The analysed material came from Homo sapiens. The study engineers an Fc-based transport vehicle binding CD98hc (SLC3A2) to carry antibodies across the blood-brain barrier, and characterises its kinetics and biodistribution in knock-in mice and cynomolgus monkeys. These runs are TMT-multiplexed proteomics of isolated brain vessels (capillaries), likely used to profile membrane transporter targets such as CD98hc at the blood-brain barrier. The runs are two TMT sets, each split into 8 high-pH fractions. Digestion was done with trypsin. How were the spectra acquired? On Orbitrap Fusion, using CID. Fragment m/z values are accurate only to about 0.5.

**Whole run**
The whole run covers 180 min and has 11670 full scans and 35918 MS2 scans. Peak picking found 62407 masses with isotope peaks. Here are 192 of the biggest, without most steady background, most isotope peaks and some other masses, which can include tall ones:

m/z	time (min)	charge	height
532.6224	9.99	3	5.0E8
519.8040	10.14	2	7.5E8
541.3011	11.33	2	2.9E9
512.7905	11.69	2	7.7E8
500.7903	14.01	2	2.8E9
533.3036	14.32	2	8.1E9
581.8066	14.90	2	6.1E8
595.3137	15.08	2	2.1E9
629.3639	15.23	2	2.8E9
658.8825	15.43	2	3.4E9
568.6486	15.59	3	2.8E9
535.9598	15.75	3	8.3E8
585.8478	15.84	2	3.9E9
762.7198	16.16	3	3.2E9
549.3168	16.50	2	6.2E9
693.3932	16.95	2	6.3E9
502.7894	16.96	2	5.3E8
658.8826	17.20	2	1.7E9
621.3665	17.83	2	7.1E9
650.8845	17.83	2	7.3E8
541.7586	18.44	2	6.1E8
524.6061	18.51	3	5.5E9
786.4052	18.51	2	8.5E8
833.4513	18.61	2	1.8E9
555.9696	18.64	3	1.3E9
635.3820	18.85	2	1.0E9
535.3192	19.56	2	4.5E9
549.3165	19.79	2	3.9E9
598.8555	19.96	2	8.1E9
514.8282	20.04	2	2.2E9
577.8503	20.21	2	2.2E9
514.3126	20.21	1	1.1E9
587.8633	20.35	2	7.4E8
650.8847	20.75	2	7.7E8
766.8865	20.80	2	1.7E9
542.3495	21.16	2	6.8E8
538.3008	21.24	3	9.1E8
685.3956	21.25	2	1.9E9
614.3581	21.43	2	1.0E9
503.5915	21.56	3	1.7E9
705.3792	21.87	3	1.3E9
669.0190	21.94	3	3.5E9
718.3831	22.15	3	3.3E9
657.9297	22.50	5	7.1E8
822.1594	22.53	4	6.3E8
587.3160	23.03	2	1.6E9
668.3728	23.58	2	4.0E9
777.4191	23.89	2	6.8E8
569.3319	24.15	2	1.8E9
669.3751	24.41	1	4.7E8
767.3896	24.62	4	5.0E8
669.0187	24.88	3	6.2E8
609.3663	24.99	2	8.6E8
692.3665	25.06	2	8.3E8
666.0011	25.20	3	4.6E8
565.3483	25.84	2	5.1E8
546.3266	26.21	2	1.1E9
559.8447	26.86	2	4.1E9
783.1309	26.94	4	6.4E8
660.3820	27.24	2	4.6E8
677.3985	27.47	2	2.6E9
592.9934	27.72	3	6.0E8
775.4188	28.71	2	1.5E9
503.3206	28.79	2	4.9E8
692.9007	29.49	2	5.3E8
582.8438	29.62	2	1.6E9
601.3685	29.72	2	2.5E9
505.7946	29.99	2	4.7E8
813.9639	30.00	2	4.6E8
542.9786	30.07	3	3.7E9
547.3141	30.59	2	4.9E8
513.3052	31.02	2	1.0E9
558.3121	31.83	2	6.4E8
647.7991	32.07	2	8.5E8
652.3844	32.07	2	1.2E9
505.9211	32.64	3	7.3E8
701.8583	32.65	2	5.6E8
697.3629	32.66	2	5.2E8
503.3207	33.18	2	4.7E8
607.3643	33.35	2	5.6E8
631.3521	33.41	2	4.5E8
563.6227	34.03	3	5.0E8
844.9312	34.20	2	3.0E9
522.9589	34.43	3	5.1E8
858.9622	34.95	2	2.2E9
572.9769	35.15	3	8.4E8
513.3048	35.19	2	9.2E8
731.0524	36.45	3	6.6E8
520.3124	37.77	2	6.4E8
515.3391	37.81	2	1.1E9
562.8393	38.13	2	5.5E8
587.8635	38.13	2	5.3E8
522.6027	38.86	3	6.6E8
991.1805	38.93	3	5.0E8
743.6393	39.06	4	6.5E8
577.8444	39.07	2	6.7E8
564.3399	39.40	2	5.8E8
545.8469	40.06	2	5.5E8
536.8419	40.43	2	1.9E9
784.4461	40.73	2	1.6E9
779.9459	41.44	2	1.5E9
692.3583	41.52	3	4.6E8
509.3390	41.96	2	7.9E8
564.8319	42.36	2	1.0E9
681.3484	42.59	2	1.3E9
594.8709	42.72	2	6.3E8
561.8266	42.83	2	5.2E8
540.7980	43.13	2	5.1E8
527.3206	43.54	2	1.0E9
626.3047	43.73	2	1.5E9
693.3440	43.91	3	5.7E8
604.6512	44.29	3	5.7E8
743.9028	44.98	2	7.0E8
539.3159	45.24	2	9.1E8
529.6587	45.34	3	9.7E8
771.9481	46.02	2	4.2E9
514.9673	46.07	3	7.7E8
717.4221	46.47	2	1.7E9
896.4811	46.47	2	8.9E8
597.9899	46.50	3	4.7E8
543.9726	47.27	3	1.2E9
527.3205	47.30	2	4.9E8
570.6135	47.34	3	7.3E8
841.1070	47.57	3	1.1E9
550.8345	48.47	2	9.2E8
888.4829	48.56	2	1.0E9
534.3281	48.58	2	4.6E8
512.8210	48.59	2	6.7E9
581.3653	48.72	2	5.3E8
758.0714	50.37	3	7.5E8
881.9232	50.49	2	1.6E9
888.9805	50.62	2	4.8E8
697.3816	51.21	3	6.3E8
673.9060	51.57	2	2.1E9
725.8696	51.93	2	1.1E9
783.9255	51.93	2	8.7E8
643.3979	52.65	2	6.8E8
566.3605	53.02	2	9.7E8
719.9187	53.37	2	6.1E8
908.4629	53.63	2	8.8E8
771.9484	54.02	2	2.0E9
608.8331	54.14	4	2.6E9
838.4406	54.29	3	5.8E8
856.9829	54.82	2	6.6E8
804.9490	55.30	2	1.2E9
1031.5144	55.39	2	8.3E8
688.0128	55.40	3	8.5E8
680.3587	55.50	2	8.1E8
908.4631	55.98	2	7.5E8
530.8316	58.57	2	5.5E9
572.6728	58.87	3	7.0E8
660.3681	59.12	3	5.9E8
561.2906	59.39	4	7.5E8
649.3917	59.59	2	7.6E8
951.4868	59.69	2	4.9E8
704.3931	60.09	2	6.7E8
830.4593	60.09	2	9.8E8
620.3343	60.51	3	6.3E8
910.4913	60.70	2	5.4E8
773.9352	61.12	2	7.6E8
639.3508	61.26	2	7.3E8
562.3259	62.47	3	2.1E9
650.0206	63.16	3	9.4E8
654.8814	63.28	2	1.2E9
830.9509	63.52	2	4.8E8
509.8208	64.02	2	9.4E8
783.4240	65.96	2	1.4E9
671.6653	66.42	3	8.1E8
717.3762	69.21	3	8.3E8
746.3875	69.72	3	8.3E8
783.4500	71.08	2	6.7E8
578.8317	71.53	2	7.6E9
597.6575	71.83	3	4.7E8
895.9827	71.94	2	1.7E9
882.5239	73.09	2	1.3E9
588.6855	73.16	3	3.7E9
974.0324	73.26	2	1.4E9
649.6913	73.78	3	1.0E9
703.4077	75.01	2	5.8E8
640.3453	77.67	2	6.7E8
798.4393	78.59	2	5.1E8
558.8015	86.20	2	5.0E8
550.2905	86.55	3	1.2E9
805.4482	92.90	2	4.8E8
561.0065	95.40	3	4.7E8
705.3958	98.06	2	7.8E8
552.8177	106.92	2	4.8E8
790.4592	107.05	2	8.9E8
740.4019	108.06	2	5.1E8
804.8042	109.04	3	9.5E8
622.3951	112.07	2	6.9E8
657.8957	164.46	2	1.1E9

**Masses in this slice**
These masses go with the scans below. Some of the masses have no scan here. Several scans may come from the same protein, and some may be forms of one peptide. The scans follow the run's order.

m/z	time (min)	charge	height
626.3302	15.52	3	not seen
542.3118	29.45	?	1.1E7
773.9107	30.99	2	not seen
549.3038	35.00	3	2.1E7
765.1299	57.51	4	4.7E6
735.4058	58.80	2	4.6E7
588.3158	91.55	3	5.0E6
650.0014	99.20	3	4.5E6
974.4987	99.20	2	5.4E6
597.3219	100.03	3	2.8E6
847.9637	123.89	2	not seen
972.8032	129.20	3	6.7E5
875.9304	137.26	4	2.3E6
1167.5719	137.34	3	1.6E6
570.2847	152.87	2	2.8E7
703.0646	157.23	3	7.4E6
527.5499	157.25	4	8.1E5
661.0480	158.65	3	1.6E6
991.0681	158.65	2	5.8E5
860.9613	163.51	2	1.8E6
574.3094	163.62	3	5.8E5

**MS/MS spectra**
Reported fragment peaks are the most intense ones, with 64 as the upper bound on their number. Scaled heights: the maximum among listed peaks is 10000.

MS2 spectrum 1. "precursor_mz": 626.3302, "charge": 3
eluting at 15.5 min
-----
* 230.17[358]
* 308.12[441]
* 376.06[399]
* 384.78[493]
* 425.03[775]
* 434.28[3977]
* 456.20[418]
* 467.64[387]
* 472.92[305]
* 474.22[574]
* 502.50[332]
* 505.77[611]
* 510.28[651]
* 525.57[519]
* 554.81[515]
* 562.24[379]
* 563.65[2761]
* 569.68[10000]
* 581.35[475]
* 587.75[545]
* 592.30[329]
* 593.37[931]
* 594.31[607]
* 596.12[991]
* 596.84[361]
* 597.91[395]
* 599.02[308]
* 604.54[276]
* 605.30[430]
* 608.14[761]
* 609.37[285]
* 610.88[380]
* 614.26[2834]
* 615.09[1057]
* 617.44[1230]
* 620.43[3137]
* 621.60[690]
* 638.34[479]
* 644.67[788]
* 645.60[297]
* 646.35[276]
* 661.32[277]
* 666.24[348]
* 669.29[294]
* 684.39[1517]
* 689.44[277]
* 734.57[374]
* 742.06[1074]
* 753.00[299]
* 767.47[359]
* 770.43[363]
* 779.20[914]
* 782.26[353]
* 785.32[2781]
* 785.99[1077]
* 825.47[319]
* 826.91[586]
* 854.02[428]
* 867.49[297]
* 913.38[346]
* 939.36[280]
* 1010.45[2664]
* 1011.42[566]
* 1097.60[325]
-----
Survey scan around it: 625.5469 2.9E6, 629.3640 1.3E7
Call: VAHSDK(+229.16)PGSTSTASFR
Estimated confidence: almost certain
Source protein: Vesicle-associated membrane protein-associated protein A (VAPA, Q9P0L0)
Peak assignments:
569.68	y14+++
434.28	b6++
620.43	precursor-H2O+++
785.32	y13++
1010.45	y10
684.39	y11++
742.06	y12++
593.37	y15+++
510.28	b5
505.77	y10++
1011.42	y10 iso1
554.81	b9++
581.35	y5
308.12	b3
605.30	b10++
854.02	y14++
913.38	y9
867.49	b6

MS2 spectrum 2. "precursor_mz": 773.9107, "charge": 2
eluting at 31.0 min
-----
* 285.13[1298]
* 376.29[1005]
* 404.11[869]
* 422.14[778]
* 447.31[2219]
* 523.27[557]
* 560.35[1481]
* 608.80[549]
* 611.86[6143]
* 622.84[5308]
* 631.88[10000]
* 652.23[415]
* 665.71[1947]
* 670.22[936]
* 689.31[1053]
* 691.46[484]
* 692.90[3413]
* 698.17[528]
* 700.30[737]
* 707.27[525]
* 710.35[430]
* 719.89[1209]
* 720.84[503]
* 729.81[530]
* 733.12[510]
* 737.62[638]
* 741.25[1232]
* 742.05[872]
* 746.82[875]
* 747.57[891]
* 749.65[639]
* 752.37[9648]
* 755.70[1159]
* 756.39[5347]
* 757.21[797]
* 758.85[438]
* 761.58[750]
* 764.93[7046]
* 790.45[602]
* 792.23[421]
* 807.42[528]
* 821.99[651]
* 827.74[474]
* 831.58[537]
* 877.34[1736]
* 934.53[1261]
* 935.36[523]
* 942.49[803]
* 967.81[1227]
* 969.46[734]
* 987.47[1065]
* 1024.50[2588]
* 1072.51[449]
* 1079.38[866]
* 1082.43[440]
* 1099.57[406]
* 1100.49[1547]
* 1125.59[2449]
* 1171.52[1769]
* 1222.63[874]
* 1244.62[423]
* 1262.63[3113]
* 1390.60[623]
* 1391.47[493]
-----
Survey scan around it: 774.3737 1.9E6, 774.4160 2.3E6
Call: FHHTFSTEIAK(+229.16)
Estimated confidence: almost certain
Source protein: Protein disulfide-isomerase A4 (PDIA4, P13667)
Peak assignments:
631.88	y9++
764.93	precursor-H2O++
622.84	y9-H2O++
1262.63	y9
1024.50	y7
1125.59	y8
447.31	y2
1171.52	b10
877.34	y6
1100.49	b9
560.35	y3
285.13	b2
987.47	b8
689.31	y4
376.29	y1
670.22	b5
404.11	b3-H2O
422.14	b3
700.30	y10++
969.46	b8-H2O
790.45	y5
523.27	b4
1072.51	a9
1082.43	b9-H2O
1244.62	y9-H2O
652.23	b5-H2O

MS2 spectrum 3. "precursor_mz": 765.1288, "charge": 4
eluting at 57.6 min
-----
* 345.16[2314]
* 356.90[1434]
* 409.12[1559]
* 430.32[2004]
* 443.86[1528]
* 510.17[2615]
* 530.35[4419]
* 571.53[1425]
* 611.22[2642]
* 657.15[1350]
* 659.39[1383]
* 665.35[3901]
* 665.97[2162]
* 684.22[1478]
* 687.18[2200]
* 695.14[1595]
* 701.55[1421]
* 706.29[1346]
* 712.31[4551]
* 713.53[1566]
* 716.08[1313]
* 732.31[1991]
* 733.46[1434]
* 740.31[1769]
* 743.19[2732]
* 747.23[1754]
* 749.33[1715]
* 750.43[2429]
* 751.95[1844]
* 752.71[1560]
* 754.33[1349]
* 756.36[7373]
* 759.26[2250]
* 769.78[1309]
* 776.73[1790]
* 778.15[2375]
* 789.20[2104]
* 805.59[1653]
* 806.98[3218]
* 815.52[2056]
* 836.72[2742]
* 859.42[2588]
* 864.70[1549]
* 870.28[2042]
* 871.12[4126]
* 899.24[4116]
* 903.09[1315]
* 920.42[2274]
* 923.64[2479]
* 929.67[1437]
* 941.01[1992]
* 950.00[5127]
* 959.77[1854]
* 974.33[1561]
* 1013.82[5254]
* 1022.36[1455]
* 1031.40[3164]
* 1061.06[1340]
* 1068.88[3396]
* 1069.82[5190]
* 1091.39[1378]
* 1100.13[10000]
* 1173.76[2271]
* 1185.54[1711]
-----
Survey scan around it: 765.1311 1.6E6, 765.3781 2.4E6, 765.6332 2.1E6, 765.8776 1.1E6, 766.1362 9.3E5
Call: (+229.16)-LQTDQAEASRPQWGTQGDFTTTHPR
Estimated confidence: almost certain
Source protein: Calcium-dependent secretion activator 2 (CADPS2, Q86UW7)
Peak assignments:
1100.13	b18++
1013.82	b16++
950.00	b15++
712.31	y6
871.12	b13++
899.24	b14++
665.35	b10++
1031.40	y9
611.22	y5
510.17	y4
859.42	y7
778.15	b12++
1173.76	b19++
430.32	y7++
941.01	b15-H2O++
974.33	y8
409.12	y3
659.39	y12++

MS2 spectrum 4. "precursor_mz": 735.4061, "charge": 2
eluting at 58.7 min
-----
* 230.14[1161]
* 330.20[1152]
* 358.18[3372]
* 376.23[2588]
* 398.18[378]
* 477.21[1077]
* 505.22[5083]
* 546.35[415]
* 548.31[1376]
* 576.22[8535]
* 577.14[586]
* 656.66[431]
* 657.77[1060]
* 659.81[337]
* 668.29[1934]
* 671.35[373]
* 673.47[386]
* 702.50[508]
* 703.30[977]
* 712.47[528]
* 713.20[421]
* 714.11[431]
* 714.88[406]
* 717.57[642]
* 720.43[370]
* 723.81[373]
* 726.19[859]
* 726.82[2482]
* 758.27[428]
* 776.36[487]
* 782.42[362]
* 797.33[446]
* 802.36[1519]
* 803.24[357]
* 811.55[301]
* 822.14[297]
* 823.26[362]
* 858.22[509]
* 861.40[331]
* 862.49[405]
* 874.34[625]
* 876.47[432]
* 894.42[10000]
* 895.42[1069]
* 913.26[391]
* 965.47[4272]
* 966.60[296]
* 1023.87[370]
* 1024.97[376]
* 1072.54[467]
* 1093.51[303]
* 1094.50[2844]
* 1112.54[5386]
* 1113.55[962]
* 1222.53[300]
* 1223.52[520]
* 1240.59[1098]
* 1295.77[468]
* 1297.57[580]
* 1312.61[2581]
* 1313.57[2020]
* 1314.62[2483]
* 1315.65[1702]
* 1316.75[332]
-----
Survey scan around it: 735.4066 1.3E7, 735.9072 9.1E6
Call: (+229.16)-QFAPEYEK(+229.16)
Estimated confidence: almost certain
Source protein: Protein disulfide-isomerase A4 (PDIA4, P13667)
Peak assignments:
894.42	y5
576.22	b3
1112.54	y7
505.22	y2 or b2
965.47	y6
358.18	b1
1094.50	b7
376.23	y1
668.29	y3
802.36	b5
548.31	a3
330.20	a1
477.21	a2
895.42	y5 iso1
1113.55	y7 iso1
726.19	precursor-H2O++
577.14	b3 iso1
797.33	y4
876.47	y5-H2O
673.47	b4
803.24	b5 iso1
966.60	y6 iso1

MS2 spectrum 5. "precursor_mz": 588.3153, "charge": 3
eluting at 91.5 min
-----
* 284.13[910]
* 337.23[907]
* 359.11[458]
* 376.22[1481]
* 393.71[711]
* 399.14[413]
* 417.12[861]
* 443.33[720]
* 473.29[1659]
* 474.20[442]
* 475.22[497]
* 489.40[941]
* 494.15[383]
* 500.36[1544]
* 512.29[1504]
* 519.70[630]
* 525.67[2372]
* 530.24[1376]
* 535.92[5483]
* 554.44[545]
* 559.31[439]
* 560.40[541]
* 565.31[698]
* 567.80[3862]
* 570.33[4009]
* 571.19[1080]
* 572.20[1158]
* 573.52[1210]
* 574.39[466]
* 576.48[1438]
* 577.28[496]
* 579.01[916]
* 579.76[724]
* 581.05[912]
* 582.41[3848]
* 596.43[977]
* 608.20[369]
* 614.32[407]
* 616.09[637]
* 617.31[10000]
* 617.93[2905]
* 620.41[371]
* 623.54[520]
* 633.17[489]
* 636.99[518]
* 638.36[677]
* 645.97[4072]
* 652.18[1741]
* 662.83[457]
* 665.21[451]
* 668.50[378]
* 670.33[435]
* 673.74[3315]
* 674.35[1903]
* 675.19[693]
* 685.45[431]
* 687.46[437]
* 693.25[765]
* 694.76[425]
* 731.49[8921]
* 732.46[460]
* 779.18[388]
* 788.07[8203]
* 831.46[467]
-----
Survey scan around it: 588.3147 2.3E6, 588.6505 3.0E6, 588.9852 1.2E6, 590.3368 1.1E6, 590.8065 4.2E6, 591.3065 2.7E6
Call: TSLDLYANVIHC(+57.02)K(+229.16)
Estimated confidence: almost certain
Source protein: Isocitrate dehydrogenase [NAD] subunit gamma, mitochondrial (IDH3G, P51553)
Peak assignments:
617.31	y8++
731.49	y10++
788.07	y11++
535.92	y7++
582.41	precursor-H2O+++
673.74	y9++
525.67	y11+++
500.36	y6++
512.29	b5-H2O
376.22	y1
530.24	b5
489.40	b9++
284.13	b3-H2O
337.23	y3++
417.12	b4
693.25	b6
831.46	y12++
399.14	b4-H2O
614.32	b11++

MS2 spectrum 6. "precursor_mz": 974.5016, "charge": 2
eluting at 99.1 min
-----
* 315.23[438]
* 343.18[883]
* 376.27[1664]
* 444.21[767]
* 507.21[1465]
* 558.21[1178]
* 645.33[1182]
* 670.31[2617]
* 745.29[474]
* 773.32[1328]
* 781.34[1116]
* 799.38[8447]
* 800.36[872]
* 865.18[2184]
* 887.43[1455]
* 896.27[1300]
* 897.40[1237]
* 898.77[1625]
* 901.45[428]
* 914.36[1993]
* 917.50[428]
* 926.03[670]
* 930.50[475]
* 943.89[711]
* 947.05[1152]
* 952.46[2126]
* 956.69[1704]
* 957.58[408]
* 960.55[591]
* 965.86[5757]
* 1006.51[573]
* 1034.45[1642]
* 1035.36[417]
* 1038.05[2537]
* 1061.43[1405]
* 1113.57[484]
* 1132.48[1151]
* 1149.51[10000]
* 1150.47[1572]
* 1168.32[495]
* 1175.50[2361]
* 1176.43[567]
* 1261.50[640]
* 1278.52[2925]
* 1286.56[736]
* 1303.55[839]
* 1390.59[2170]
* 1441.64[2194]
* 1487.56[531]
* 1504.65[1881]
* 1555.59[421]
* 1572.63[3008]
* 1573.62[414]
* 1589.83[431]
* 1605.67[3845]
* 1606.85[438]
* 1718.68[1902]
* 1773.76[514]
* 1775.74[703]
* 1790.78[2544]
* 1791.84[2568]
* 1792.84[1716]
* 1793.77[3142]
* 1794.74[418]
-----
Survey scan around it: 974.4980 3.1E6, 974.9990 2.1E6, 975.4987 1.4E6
Call: (+229.16)-LTNSQNFDEYMK(+229.16)
Estimated confidence: almost certain
Source protein: Fatty acid-binding protein, brain (FABP7, O15540)
Peak assignments:
1149.51	b8
799.38	y4
965.86	precursor-H2O++
1605.67	y11
1572.63	b11
1278.52	b9
670.31	y3
1175.50	y7
1441.64	b10
1390.59	y9
914.36	y5
1504.65	y10
376.27	y1
1034.45	b7
1150.47	b8 iso1
507.21	y2
887.43	b6
1061.43	y6
773.32	b5
645.33	b4
558.21	b3
1132.48	b8-NH3
781.34	y4-H2O
343.18	b1
800.36	y4 iso1
1303.55	y8
444.21	b2
1286.56	y8-NH3
1261.50	b9-NH3
1006.51	a7
1176.43	y7 iso1
1487.56	y10-NH3
745.29	a5
315.23	a1
1606.85	y11 iso1
1555.59	b11-NH3
1035.36	b7 iso1
1573.62	b11 iso1

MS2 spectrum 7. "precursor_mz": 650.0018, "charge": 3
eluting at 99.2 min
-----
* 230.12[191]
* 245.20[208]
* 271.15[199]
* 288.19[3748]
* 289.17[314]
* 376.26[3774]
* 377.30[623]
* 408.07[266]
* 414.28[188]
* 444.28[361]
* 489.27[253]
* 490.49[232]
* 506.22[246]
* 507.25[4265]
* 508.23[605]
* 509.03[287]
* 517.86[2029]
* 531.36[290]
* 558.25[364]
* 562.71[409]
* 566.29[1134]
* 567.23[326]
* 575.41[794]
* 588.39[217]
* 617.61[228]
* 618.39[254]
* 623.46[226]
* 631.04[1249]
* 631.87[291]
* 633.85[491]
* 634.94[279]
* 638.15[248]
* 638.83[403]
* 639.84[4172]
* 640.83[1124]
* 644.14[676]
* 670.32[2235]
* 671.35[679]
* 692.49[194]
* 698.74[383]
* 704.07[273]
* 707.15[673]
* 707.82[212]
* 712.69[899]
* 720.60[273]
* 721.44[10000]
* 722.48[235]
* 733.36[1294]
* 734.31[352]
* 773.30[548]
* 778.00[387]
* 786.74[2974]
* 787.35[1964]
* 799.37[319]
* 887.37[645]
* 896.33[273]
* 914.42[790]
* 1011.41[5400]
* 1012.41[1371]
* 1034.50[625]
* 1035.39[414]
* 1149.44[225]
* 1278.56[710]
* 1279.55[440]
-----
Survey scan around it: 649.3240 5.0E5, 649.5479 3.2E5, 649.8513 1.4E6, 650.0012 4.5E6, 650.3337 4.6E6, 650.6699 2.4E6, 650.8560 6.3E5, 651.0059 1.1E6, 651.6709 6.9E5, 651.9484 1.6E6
Same neutral mass as scan 6, at another charge and at about the same time. Shared peaks include that scan's b7, b8, b9, y1, y2, y3, y4 and y5.
Call: (+229.16)-LTNSQNFDEYMK(+229.16)
Estimated confidence: almost certain
Source protein: Fatty acid-binding protein, brain (FABP7, O15540)
Peak assignments:
721.44	b10++
507.25	y2
639.84	b9++
376.26	y1
786.74	b11++
670.32	y3
517.86	b7++
631.04	b9-H2O++
566.29	b8-H2O++
712.69	b10-H2O++ or b10-NH3++
575.41	b8++
914.42	y5
1278.56	b9
671.35	y3 iso1
887.37	b6
1034.50	b7
377.30	y1 iso1
508.23	y2 iso1
773.30	b5
1279.55	b9 iso1
1035.39	b7 iso1
558.25	b3
444.28	b2
799.37	y4
531.36	y6++
896.33	y5-H2O
489.27	y2-H2O
1149.44	b8
588.39	y7++

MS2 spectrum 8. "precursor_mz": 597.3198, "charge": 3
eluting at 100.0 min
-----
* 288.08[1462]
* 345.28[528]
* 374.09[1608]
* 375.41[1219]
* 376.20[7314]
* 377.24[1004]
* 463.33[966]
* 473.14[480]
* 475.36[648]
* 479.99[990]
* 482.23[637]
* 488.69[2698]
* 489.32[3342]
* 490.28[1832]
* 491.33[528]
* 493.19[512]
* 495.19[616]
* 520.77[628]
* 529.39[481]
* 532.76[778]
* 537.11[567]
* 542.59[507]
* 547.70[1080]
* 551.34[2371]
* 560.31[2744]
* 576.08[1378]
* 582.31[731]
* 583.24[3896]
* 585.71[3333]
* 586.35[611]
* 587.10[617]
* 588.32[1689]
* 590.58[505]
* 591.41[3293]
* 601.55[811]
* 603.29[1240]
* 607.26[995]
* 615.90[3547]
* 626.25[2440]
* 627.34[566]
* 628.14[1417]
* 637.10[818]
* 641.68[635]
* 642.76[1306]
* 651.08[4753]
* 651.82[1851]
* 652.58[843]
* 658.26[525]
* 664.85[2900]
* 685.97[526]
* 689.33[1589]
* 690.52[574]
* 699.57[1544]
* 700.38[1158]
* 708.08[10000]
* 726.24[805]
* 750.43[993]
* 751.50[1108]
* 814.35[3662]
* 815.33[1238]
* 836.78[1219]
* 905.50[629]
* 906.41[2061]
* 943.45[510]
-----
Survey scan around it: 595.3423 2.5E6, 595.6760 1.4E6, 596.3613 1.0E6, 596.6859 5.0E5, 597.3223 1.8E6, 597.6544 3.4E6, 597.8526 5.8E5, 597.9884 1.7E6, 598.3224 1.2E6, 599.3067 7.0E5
Call: DHVFQVNNFEALK(+229.16)
Estimated confidence: almost certain
Source protein: Integrin alpha-M (ITGAM, P11215)
Peak assignments:
708.08	b12++
376.20	y1
651.08	b11++
615.90	b10++
489.32	y2
591.41	precursor-H2O+++
560.31	y3
551.34	b9++
689.33	y4
377.24	y1 iso1
726.24	b6
532.76	y7++
582.31	y8++
690.52	y4 iso1
345.28	y4++

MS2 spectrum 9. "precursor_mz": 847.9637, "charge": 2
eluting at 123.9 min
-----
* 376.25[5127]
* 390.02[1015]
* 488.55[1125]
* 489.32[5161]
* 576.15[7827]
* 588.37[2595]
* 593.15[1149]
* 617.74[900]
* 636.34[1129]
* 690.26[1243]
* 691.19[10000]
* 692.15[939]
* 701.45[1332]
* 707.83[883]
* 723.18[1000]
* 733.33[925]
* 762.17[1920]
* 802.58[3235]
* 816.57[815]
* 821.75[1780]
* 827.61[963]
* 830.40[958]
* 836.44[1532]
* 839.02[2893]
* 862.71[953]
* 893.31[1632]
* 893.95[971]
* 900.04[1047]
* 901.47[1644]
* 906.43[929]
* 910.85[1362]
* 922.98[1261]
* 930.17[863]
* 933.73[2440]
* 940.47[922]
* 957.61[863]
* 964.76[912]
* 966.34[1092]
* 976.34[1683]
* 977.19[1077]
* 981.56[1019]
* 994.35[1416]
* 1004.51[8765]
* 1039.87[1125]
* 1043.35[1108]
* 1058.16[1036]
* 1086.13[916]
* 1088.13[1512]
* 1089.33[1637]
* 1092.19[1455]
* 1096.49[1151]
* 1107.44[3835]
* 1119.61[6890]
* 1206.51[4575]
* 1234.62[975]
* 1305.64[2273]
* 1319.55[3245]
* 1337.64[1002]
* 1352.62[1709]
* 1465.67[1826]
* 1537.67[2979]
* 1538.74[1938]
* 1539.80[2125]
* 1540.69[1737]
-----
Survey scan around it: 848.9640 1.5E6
Call: (+229.16)-C(+57.02)ADDAMTLVLK(+229.16)
Estimated confidence: almost certain
Source protein: Endoglin (ENG, P17813)
Peak assignments:
691.19	b4
1004.51	y7
576.15	b3
1119.61	y8
489.32	y2
376.25	y1
1206.51	b9
1107.44	b8
1319.55	b10
802.58	y5
839.02	precursor-H2O++
588.37	y3
1305.64	y10
762.17	b5
976.34	b7-H2O
893.31	b6
994.35	b7
701.45	y4
966.34	a7
977.19	b7-H2O iso1
390.02	b1
1234.62	y9
692.15	b4 iso1

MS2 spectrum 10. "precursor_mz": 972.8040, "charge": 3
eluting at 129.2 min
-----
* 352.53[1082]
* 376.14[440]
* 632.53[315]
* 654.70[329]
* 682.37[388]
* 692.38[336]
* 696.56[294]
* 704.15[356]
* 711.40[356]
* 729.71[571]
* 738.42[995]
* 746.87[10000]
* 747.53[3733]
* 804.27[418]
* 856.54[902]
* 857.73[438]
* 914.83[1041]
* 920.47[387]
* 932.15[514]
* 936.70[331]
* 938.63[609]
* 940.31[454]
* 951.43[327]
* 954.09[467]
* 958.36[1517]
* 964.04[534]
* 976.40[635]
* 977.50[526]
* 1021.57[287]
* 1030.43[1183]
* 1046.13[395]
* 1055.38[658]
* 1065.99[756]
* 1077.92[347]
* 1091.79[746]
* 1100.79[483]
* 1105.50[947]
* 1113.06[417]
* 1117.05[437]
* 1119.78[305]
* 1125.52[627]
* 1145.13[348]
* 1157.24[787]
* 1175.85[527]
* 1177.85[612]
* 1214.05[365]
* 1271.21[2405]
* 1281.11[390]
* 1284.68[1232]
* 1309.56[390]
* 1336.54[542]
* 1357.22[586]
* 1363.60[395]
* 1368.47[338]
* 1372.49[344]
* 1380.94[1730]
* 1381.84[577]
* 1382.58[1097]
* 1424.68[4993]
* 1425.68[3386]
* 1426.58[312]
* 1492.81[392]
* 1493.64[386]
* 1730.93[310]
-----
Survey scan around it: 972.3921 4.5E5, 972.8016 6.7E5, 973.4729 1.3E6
Call: (+229.16)-C(+57.02)TITGLTFWDPSC(+57.02)EAEDRGDK(+229.16)
Estimated confidence: almost certain
Source protein: Endoglin (ENG, P17813)
Peak assignments:
746.87	y11++
1424.68	b10
1425.68	b10 iso1
1271.21	b20++
958.36	b7-H2O
352.53	y4++
1105.50	b8-H2O
1157.24	y18++
376.14	y1
804.27	y12++
1492.81	y11
1309.56	b9
1493.64	y11 iso1
1077.92	y16++
1021.57	y15++

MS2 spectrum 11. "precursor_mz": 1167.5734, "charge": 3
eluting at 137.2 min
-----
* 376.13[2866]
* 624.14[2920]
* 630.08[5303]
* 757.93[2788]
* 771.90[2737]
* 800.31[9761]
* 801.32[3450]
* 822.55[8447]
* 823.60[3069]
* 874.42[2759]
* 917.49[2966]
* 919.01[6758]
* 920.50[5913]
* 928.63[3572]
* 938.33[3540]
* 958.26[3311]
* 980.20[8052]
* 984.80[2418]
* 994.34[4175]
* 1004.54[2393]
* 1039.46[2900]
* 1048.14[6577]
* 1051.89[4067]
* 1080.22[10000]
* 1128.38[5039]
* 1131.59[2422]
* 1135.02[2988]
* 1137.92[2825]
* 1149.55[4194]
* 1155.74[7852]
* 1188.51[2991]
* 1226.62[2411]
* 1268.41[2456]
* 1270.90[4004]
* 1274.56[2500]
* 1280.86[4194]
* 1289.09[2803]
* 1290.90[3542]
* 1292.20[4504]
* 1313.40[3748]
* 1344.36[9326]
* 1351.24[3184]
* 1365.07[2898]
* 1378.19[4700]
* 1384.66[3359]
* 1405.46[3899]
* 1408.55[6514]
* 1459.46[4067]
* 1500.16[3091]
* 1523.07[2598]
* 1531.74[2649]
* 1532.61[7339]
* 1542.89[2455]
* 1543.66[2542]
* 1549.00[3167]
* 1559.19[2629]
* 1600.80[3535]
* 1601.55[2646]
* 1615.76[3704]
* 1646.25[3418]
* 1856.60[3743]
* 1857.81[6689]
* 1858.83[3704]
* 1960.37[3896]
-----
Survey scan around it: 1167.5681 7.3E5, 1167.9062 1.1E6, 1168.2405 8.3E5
Call: (+229.16)-AVLASMDNENMHTPDIGGQ(+0.98)GTTSEAIQDVIR
Estimated confidence: about even
Source protein: Isocitrate dehydrogenase [NAD] subunit gamma, mitochondrial (IDH3G, P51553), if the peptide is right
Peak assignments:
1344.36	b24++
822.55	b13++
980.20	y19++
1532.61	y15
1857.81	y18
1048.14	y20++
630.08	y5
1459.46	y27++
1405.46	b11
1858.83	y18 iso1
928.63	b15++
1600.80	y30++
1500.16	b27++
1135.02	b20++
917.49	b7
1039.46	y20-H2O++
757.93	y15-H2O++
771.90	b12++
1274.56	b10
1131.59	y10
984.80	b16++
1226.62	y23-H2O++
1004.54	b17-H2O++

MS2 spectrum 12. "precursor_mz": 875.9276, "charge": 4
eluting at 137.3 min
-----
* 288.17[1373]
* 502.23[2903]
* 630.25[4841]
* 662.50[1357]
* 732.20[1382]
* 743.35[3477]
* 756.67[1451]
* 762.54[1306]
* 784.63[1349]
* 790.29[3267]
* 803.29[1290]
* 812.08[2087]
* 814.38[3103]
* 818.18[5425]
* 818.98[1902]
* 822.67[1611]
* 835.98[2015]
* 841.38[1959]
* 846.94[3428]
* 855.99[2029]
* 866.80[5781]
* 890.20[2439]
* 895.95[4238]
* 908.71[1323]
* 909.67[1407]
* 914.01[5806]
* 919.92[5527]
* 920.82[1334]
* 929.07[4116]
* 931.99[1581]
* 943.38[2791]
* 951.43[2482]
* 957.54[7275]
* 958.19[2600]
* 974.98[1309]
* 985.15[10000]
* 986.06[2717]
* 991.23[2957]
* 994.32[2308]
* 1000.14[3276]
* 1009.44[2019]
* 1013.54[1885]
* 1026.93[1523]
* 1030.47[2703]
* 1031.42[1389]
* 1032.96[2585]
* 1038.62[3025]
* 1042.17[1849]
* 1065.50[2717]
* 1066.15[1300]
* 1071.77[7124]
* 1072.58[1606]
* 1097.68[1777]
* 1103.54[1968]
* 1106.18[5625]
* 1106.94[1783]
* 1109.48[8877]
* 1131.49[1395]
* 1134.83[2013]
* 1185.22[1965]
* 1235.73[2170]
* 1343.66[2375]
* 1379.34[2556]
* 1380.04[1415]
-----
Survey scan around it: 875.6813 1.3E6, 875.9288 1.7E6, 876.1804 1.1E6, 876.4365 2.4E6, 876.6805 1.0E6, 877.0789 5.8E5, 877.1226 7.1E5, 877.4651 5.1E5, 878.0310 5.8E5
Call: (+229.16)-AVLASMDNENMHTPDIGGQGTTSEAIQDVIR selected as M+1
Estimated confidence: more likely than not
Not ruled out: (+229.16)-AVLASMDNENMHTPDIGGQ(+0.98)GTTSEAIQDVIR (less likely)
Source protein: Isocitrate dehydrogenase [NAD] subunit gamma, mitochondrial (IDH3G, P51553), if the peptide is right
Peak assignments (best match):
985.15	b16++
1106.18	b19++
630.25	y5
929.07	y18++
743.35	y6
814.38	y7
502.23	y4
943.38	y8
1030.47	y9
1032.96	b18-H2O++
1379.34	b25++
1343.66	b24++
1235.73	b22++
1185.22	b21++
1042.17	b18++
822.67	y16++ or b13++
1131.49	y10
288.17	y2

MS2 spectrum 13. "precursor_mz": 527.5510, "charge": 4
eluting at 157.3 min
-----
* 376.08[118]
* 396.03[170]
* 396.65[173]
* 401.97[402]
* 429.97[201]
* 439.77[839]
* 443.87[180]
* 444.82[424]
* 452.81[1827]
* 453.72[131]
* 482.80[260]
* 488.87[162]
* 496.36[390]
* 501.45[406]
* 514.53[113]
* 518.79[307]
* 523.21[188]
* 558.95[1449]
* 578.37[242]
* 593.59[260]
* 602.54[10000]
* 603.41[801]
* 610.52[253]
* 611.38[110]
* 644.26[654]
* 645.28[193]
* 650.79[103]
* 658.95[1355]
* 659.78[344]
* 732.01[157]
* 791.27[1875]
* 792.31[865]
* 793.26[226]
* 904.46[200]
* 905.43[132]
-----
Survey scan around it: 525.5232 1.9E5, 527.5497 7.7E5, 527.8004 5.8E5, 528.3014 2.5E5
Call: (+229.16)-IGEDFISDLDQLRK(+229.16)
Estimated confidence: almost certain
Source protein: Glycogen phosphorylase, muscle form (PYGM, P11217)
Peak assignments:
602.54	y8++
791.27	b5
452.81	b6++
558.95	y7++
658.95	y9++ or b10-H2O++
792.31	b5 iso1
439.77	y9+++
644.26	b4
444.82	y5++
401.97	y8+++
496.36	b7++
610.52	b9++
904.46	b6
905.43	b6 iso1

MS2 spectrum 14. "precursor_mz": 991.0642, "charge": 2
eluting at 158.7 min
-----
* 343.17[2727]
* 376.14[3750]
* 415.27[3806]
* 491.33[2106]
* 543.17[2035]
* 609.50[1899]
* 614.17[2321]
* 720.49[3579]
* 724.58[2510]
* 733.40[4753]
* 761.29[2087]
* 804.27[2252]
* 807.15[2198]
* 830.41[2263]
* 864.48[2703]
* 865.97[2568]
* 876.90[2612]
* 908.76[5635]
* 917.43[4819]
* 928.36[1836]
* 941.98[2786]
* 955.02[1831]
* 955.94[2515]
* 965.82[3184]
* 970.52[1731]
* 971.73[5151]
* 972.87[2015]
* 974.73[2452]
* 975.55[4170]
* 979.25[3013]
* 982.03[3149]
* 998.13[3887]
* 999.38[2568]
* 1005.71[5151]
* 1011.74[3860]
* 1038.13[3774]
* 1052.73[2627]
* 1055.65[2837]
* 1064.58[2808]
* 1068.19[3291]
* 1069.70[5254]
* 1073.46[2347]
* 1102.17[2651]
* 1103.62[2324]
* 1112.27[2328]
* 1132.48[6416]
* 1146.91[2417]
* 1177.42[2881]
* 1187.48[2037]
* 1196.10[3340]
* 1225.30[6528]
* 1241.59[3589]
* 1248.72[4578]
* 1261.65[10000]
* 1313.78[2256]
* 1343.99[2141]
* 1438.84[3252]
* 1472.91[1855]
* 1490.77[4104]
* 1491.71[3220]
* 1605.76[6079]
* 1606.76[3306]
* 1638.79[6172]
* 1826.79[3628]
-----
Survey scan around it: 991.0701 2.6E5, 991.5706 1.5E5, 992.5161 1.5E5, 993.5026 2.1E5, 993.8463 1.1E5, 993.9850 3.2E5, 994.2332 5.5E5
Call: (+229.16)-LFTESTGVLALEDK(+229.16)
Estimated confidence: almost certain
Source protein: Calcium-dependent secretion activator 2 (CADPS2, Q86UW7) (or a close relative)
Peak assignments:
1261.65	y10
1638.79	y13
1605.76	b13
917.43	y6
733.40	y4
1248.72	b10
1490.77	b12
376.14	y1
720.49	b4
1606.76	b13 iso1
1491.71	y12
982.03	precursor-H2O++
1055.65	y8-H2O
1064.58	b8
343.17	b1
1073.46	y8
804.27	y5
491.33	y2

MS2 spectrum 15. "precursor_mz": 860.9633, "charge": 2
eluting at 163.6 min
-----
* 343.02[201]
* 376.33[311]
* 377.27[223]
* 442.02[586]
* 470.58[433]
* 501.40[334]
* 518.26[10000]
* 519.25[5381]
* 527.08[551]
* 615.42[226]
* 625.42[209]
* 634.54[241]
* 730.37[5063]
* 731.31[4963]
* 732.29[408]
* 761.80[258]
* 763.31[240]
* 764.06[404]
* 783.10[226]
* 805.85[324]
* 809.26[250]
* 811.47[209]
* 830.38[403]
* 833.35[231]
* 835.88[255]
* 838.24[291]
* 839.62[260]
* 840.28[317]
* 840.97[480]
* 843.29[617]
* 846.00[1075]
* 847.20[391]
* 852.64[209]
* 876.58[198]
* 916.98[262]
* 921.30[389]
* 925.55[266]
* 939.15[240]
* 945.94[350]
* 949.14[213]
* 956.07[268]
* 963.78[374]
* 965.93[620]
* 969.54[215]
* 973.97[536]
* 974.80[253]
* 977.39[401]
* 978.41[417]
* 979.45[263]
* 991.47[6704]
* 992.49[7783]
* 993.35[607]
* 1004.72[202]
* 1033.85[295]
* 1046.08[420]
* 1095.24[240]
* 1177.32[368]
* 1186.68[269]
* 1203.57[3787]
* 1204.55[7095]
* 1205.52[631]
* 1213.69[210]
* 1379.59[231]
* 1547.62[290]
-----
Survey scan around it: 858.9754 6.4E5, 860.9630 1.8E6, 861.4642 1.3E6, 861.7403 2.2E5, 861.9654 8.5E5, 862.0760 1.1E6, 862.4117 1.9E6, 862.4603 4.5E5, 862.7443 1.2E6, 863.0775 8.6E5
Call: (+229.16)-ISGFELDPDPFVR
Estimated confidence: highly likely
Source protein: Sodium-dependent multivitamin transporter (SLC5A6, Q9Y289)
Peak assignments:
518.26	y4
991.47	b7
730.37	y6
1203.57	b9
763.31	b5
615.42	y5-H2O
876.58	b6

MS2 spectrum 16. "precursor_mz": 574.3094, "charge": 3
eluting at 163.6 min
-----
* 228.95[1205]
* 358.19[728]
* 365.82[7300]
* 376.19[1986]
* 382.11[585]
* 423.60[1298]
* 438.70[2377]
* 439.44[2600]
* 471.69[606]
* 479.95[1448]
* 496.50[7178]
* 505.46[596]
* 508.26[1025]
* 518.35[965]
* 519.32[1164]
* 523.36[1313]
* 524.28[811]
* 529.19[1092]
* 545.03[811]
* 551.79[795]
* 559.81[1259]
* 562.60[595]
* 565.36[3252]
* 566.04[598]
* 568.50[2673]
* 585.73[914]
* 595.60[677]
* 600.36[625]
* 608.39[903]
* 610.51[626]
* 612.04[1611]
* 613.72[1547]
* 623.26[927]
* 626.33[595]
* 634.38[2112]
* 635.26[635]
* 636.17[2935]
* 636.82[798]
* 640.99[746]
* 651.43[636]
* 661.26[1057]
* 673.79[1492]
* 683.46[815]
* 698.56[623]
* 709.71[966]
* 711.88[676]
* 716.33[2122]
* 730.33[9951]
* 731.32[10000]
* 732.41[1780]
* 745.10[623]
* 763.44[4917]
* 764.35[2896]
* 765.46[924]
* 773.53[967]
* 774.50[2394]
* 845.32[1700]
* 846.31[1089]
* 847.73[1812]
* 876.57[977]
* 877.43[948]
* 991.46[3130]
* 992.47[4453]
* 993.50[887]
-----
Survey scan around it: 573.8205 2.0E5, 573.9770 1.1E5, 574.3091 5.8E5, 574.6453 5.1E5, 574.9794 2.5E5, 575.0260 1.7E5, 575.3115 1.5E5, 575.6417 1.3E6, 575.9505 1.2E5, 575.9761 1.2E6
The same neutral mass as scan 15, at another charge and at about the same time. Shared peaks include that scan's b5, b6, b7, y4 and y6.
Call: (+229.16)-ISGFELDPDPFVR
Estimated confidence: highly likely
Source protein: Sodium-dependent multivitamin transporter (SLC5A6, Q9Y289)
Peak assignments:
730.33	y6
365.82	y6++
496.50	b7++
763.44	b5
991.46	b7
764.35	b5 iso1
568.50	precursor-H2O+++
438.70	b6++
634.38	b4
845.32	y7
479.95	y8++
846.31	y7 iso1
876.57	b6
518.35	y4
545.03	b8++
635.26	b4 iso1

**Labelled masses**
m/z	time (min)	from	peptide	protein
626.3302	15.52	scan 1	VAHSDK(+229.16)PGSTSTASFR	VAPA
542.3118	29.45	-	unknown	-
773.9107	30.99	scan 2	FHHTFSTEIAK(+229.16)	PDIA4
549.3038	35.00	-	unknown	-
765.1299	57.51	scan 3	(+229.16)-LQTDQAEASRPQWGTQGDFTTTHPR	CADPS2
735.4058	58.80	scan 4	(+229.16)-QFAPEYEK(+229.16)	PDIA4
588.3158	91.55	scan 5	TSLDLYANVIHC(+57.02)K(+229.16)	IDH3G
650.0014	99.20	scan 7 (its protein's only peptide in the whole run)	(+229.16)-LTNSQNFDEYMK(+229.16)	FABP7 (rests on one peptide)
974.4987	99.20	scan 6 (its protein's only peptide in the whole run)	(+229.16)-LTNSQNFDEYMK(+229.16)	FABP7 (rests on one peptide)
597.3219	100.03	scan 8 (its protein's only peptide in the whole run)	DHVFQVNNFEALK(+229.16)	ITGAM (rests on one peptide)
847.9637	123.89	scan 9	(+229.16)-C(+57.02)ADDAMTLVLK(+229.16)	ENG
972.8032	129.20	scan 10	(+229.16)-C(+57.02)TITGLTFWDPSC(+57.02)EAEDRGDK(+229.16)	ENG
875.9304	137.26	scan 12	(+229.16)-AVLASMDNENMHTPDIGGQGTTSEAIQDVIR selected as M+1 (uncertain)	IDH3G, if the peptide is right
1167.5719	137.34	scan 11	(+229.16)-AVLASMDNENMHTPDIGGQ(+0.98)GTTSEAIQDVIR (only a guess)	IDH3G, if the peptide is right
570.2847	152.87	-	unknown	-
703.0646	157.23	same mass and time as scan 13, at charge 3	(+229.16)-IGEDFISDLDQLRK(+229.16)	PYGM
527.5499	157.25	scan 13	(+229.16)-IGEDFISDLDQLRK(+229.16)	PYGM
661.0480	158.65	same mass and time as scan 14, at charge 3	(+229.16)-LFTESTGVLALEDK(+229.16)	CADPS2 (or a close relative)
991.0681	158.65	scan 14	(+229.16)-LFTESTGVLALEDK(+229.16)	CADPS2 (or a close relative)
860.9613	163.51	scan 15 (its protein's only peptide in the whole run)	(+229.16)-ISGFELDPDPFVR	SLC5A6 (rests on one peptide)
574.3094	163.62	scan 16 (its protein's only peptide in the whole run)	(+229.16)-ISGFELDPDPFVR	SLC5A6 (rests on one peptide)

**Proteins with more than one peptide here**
- Scans 2 and 4: 2 peptides of Protein disulfide-isomerase A4 (PDIA4, P13667). These scans cover residues 96-103 and 336-346 of its 645 residues.
- Scans 3 and 14: 2 peptides of Calcium-dependent secretion activator 2 (CADPS2, Q86UW7). These scans cover residues 397-421 and 428-441 of its 1296 residues. 1 of the peptides could also come from a close relative.
- Scans 9 and 10: 2 peptides of Endoglin (ENG, P17813). These scans cover residues 363-373 and 382-402 of its 658 residues.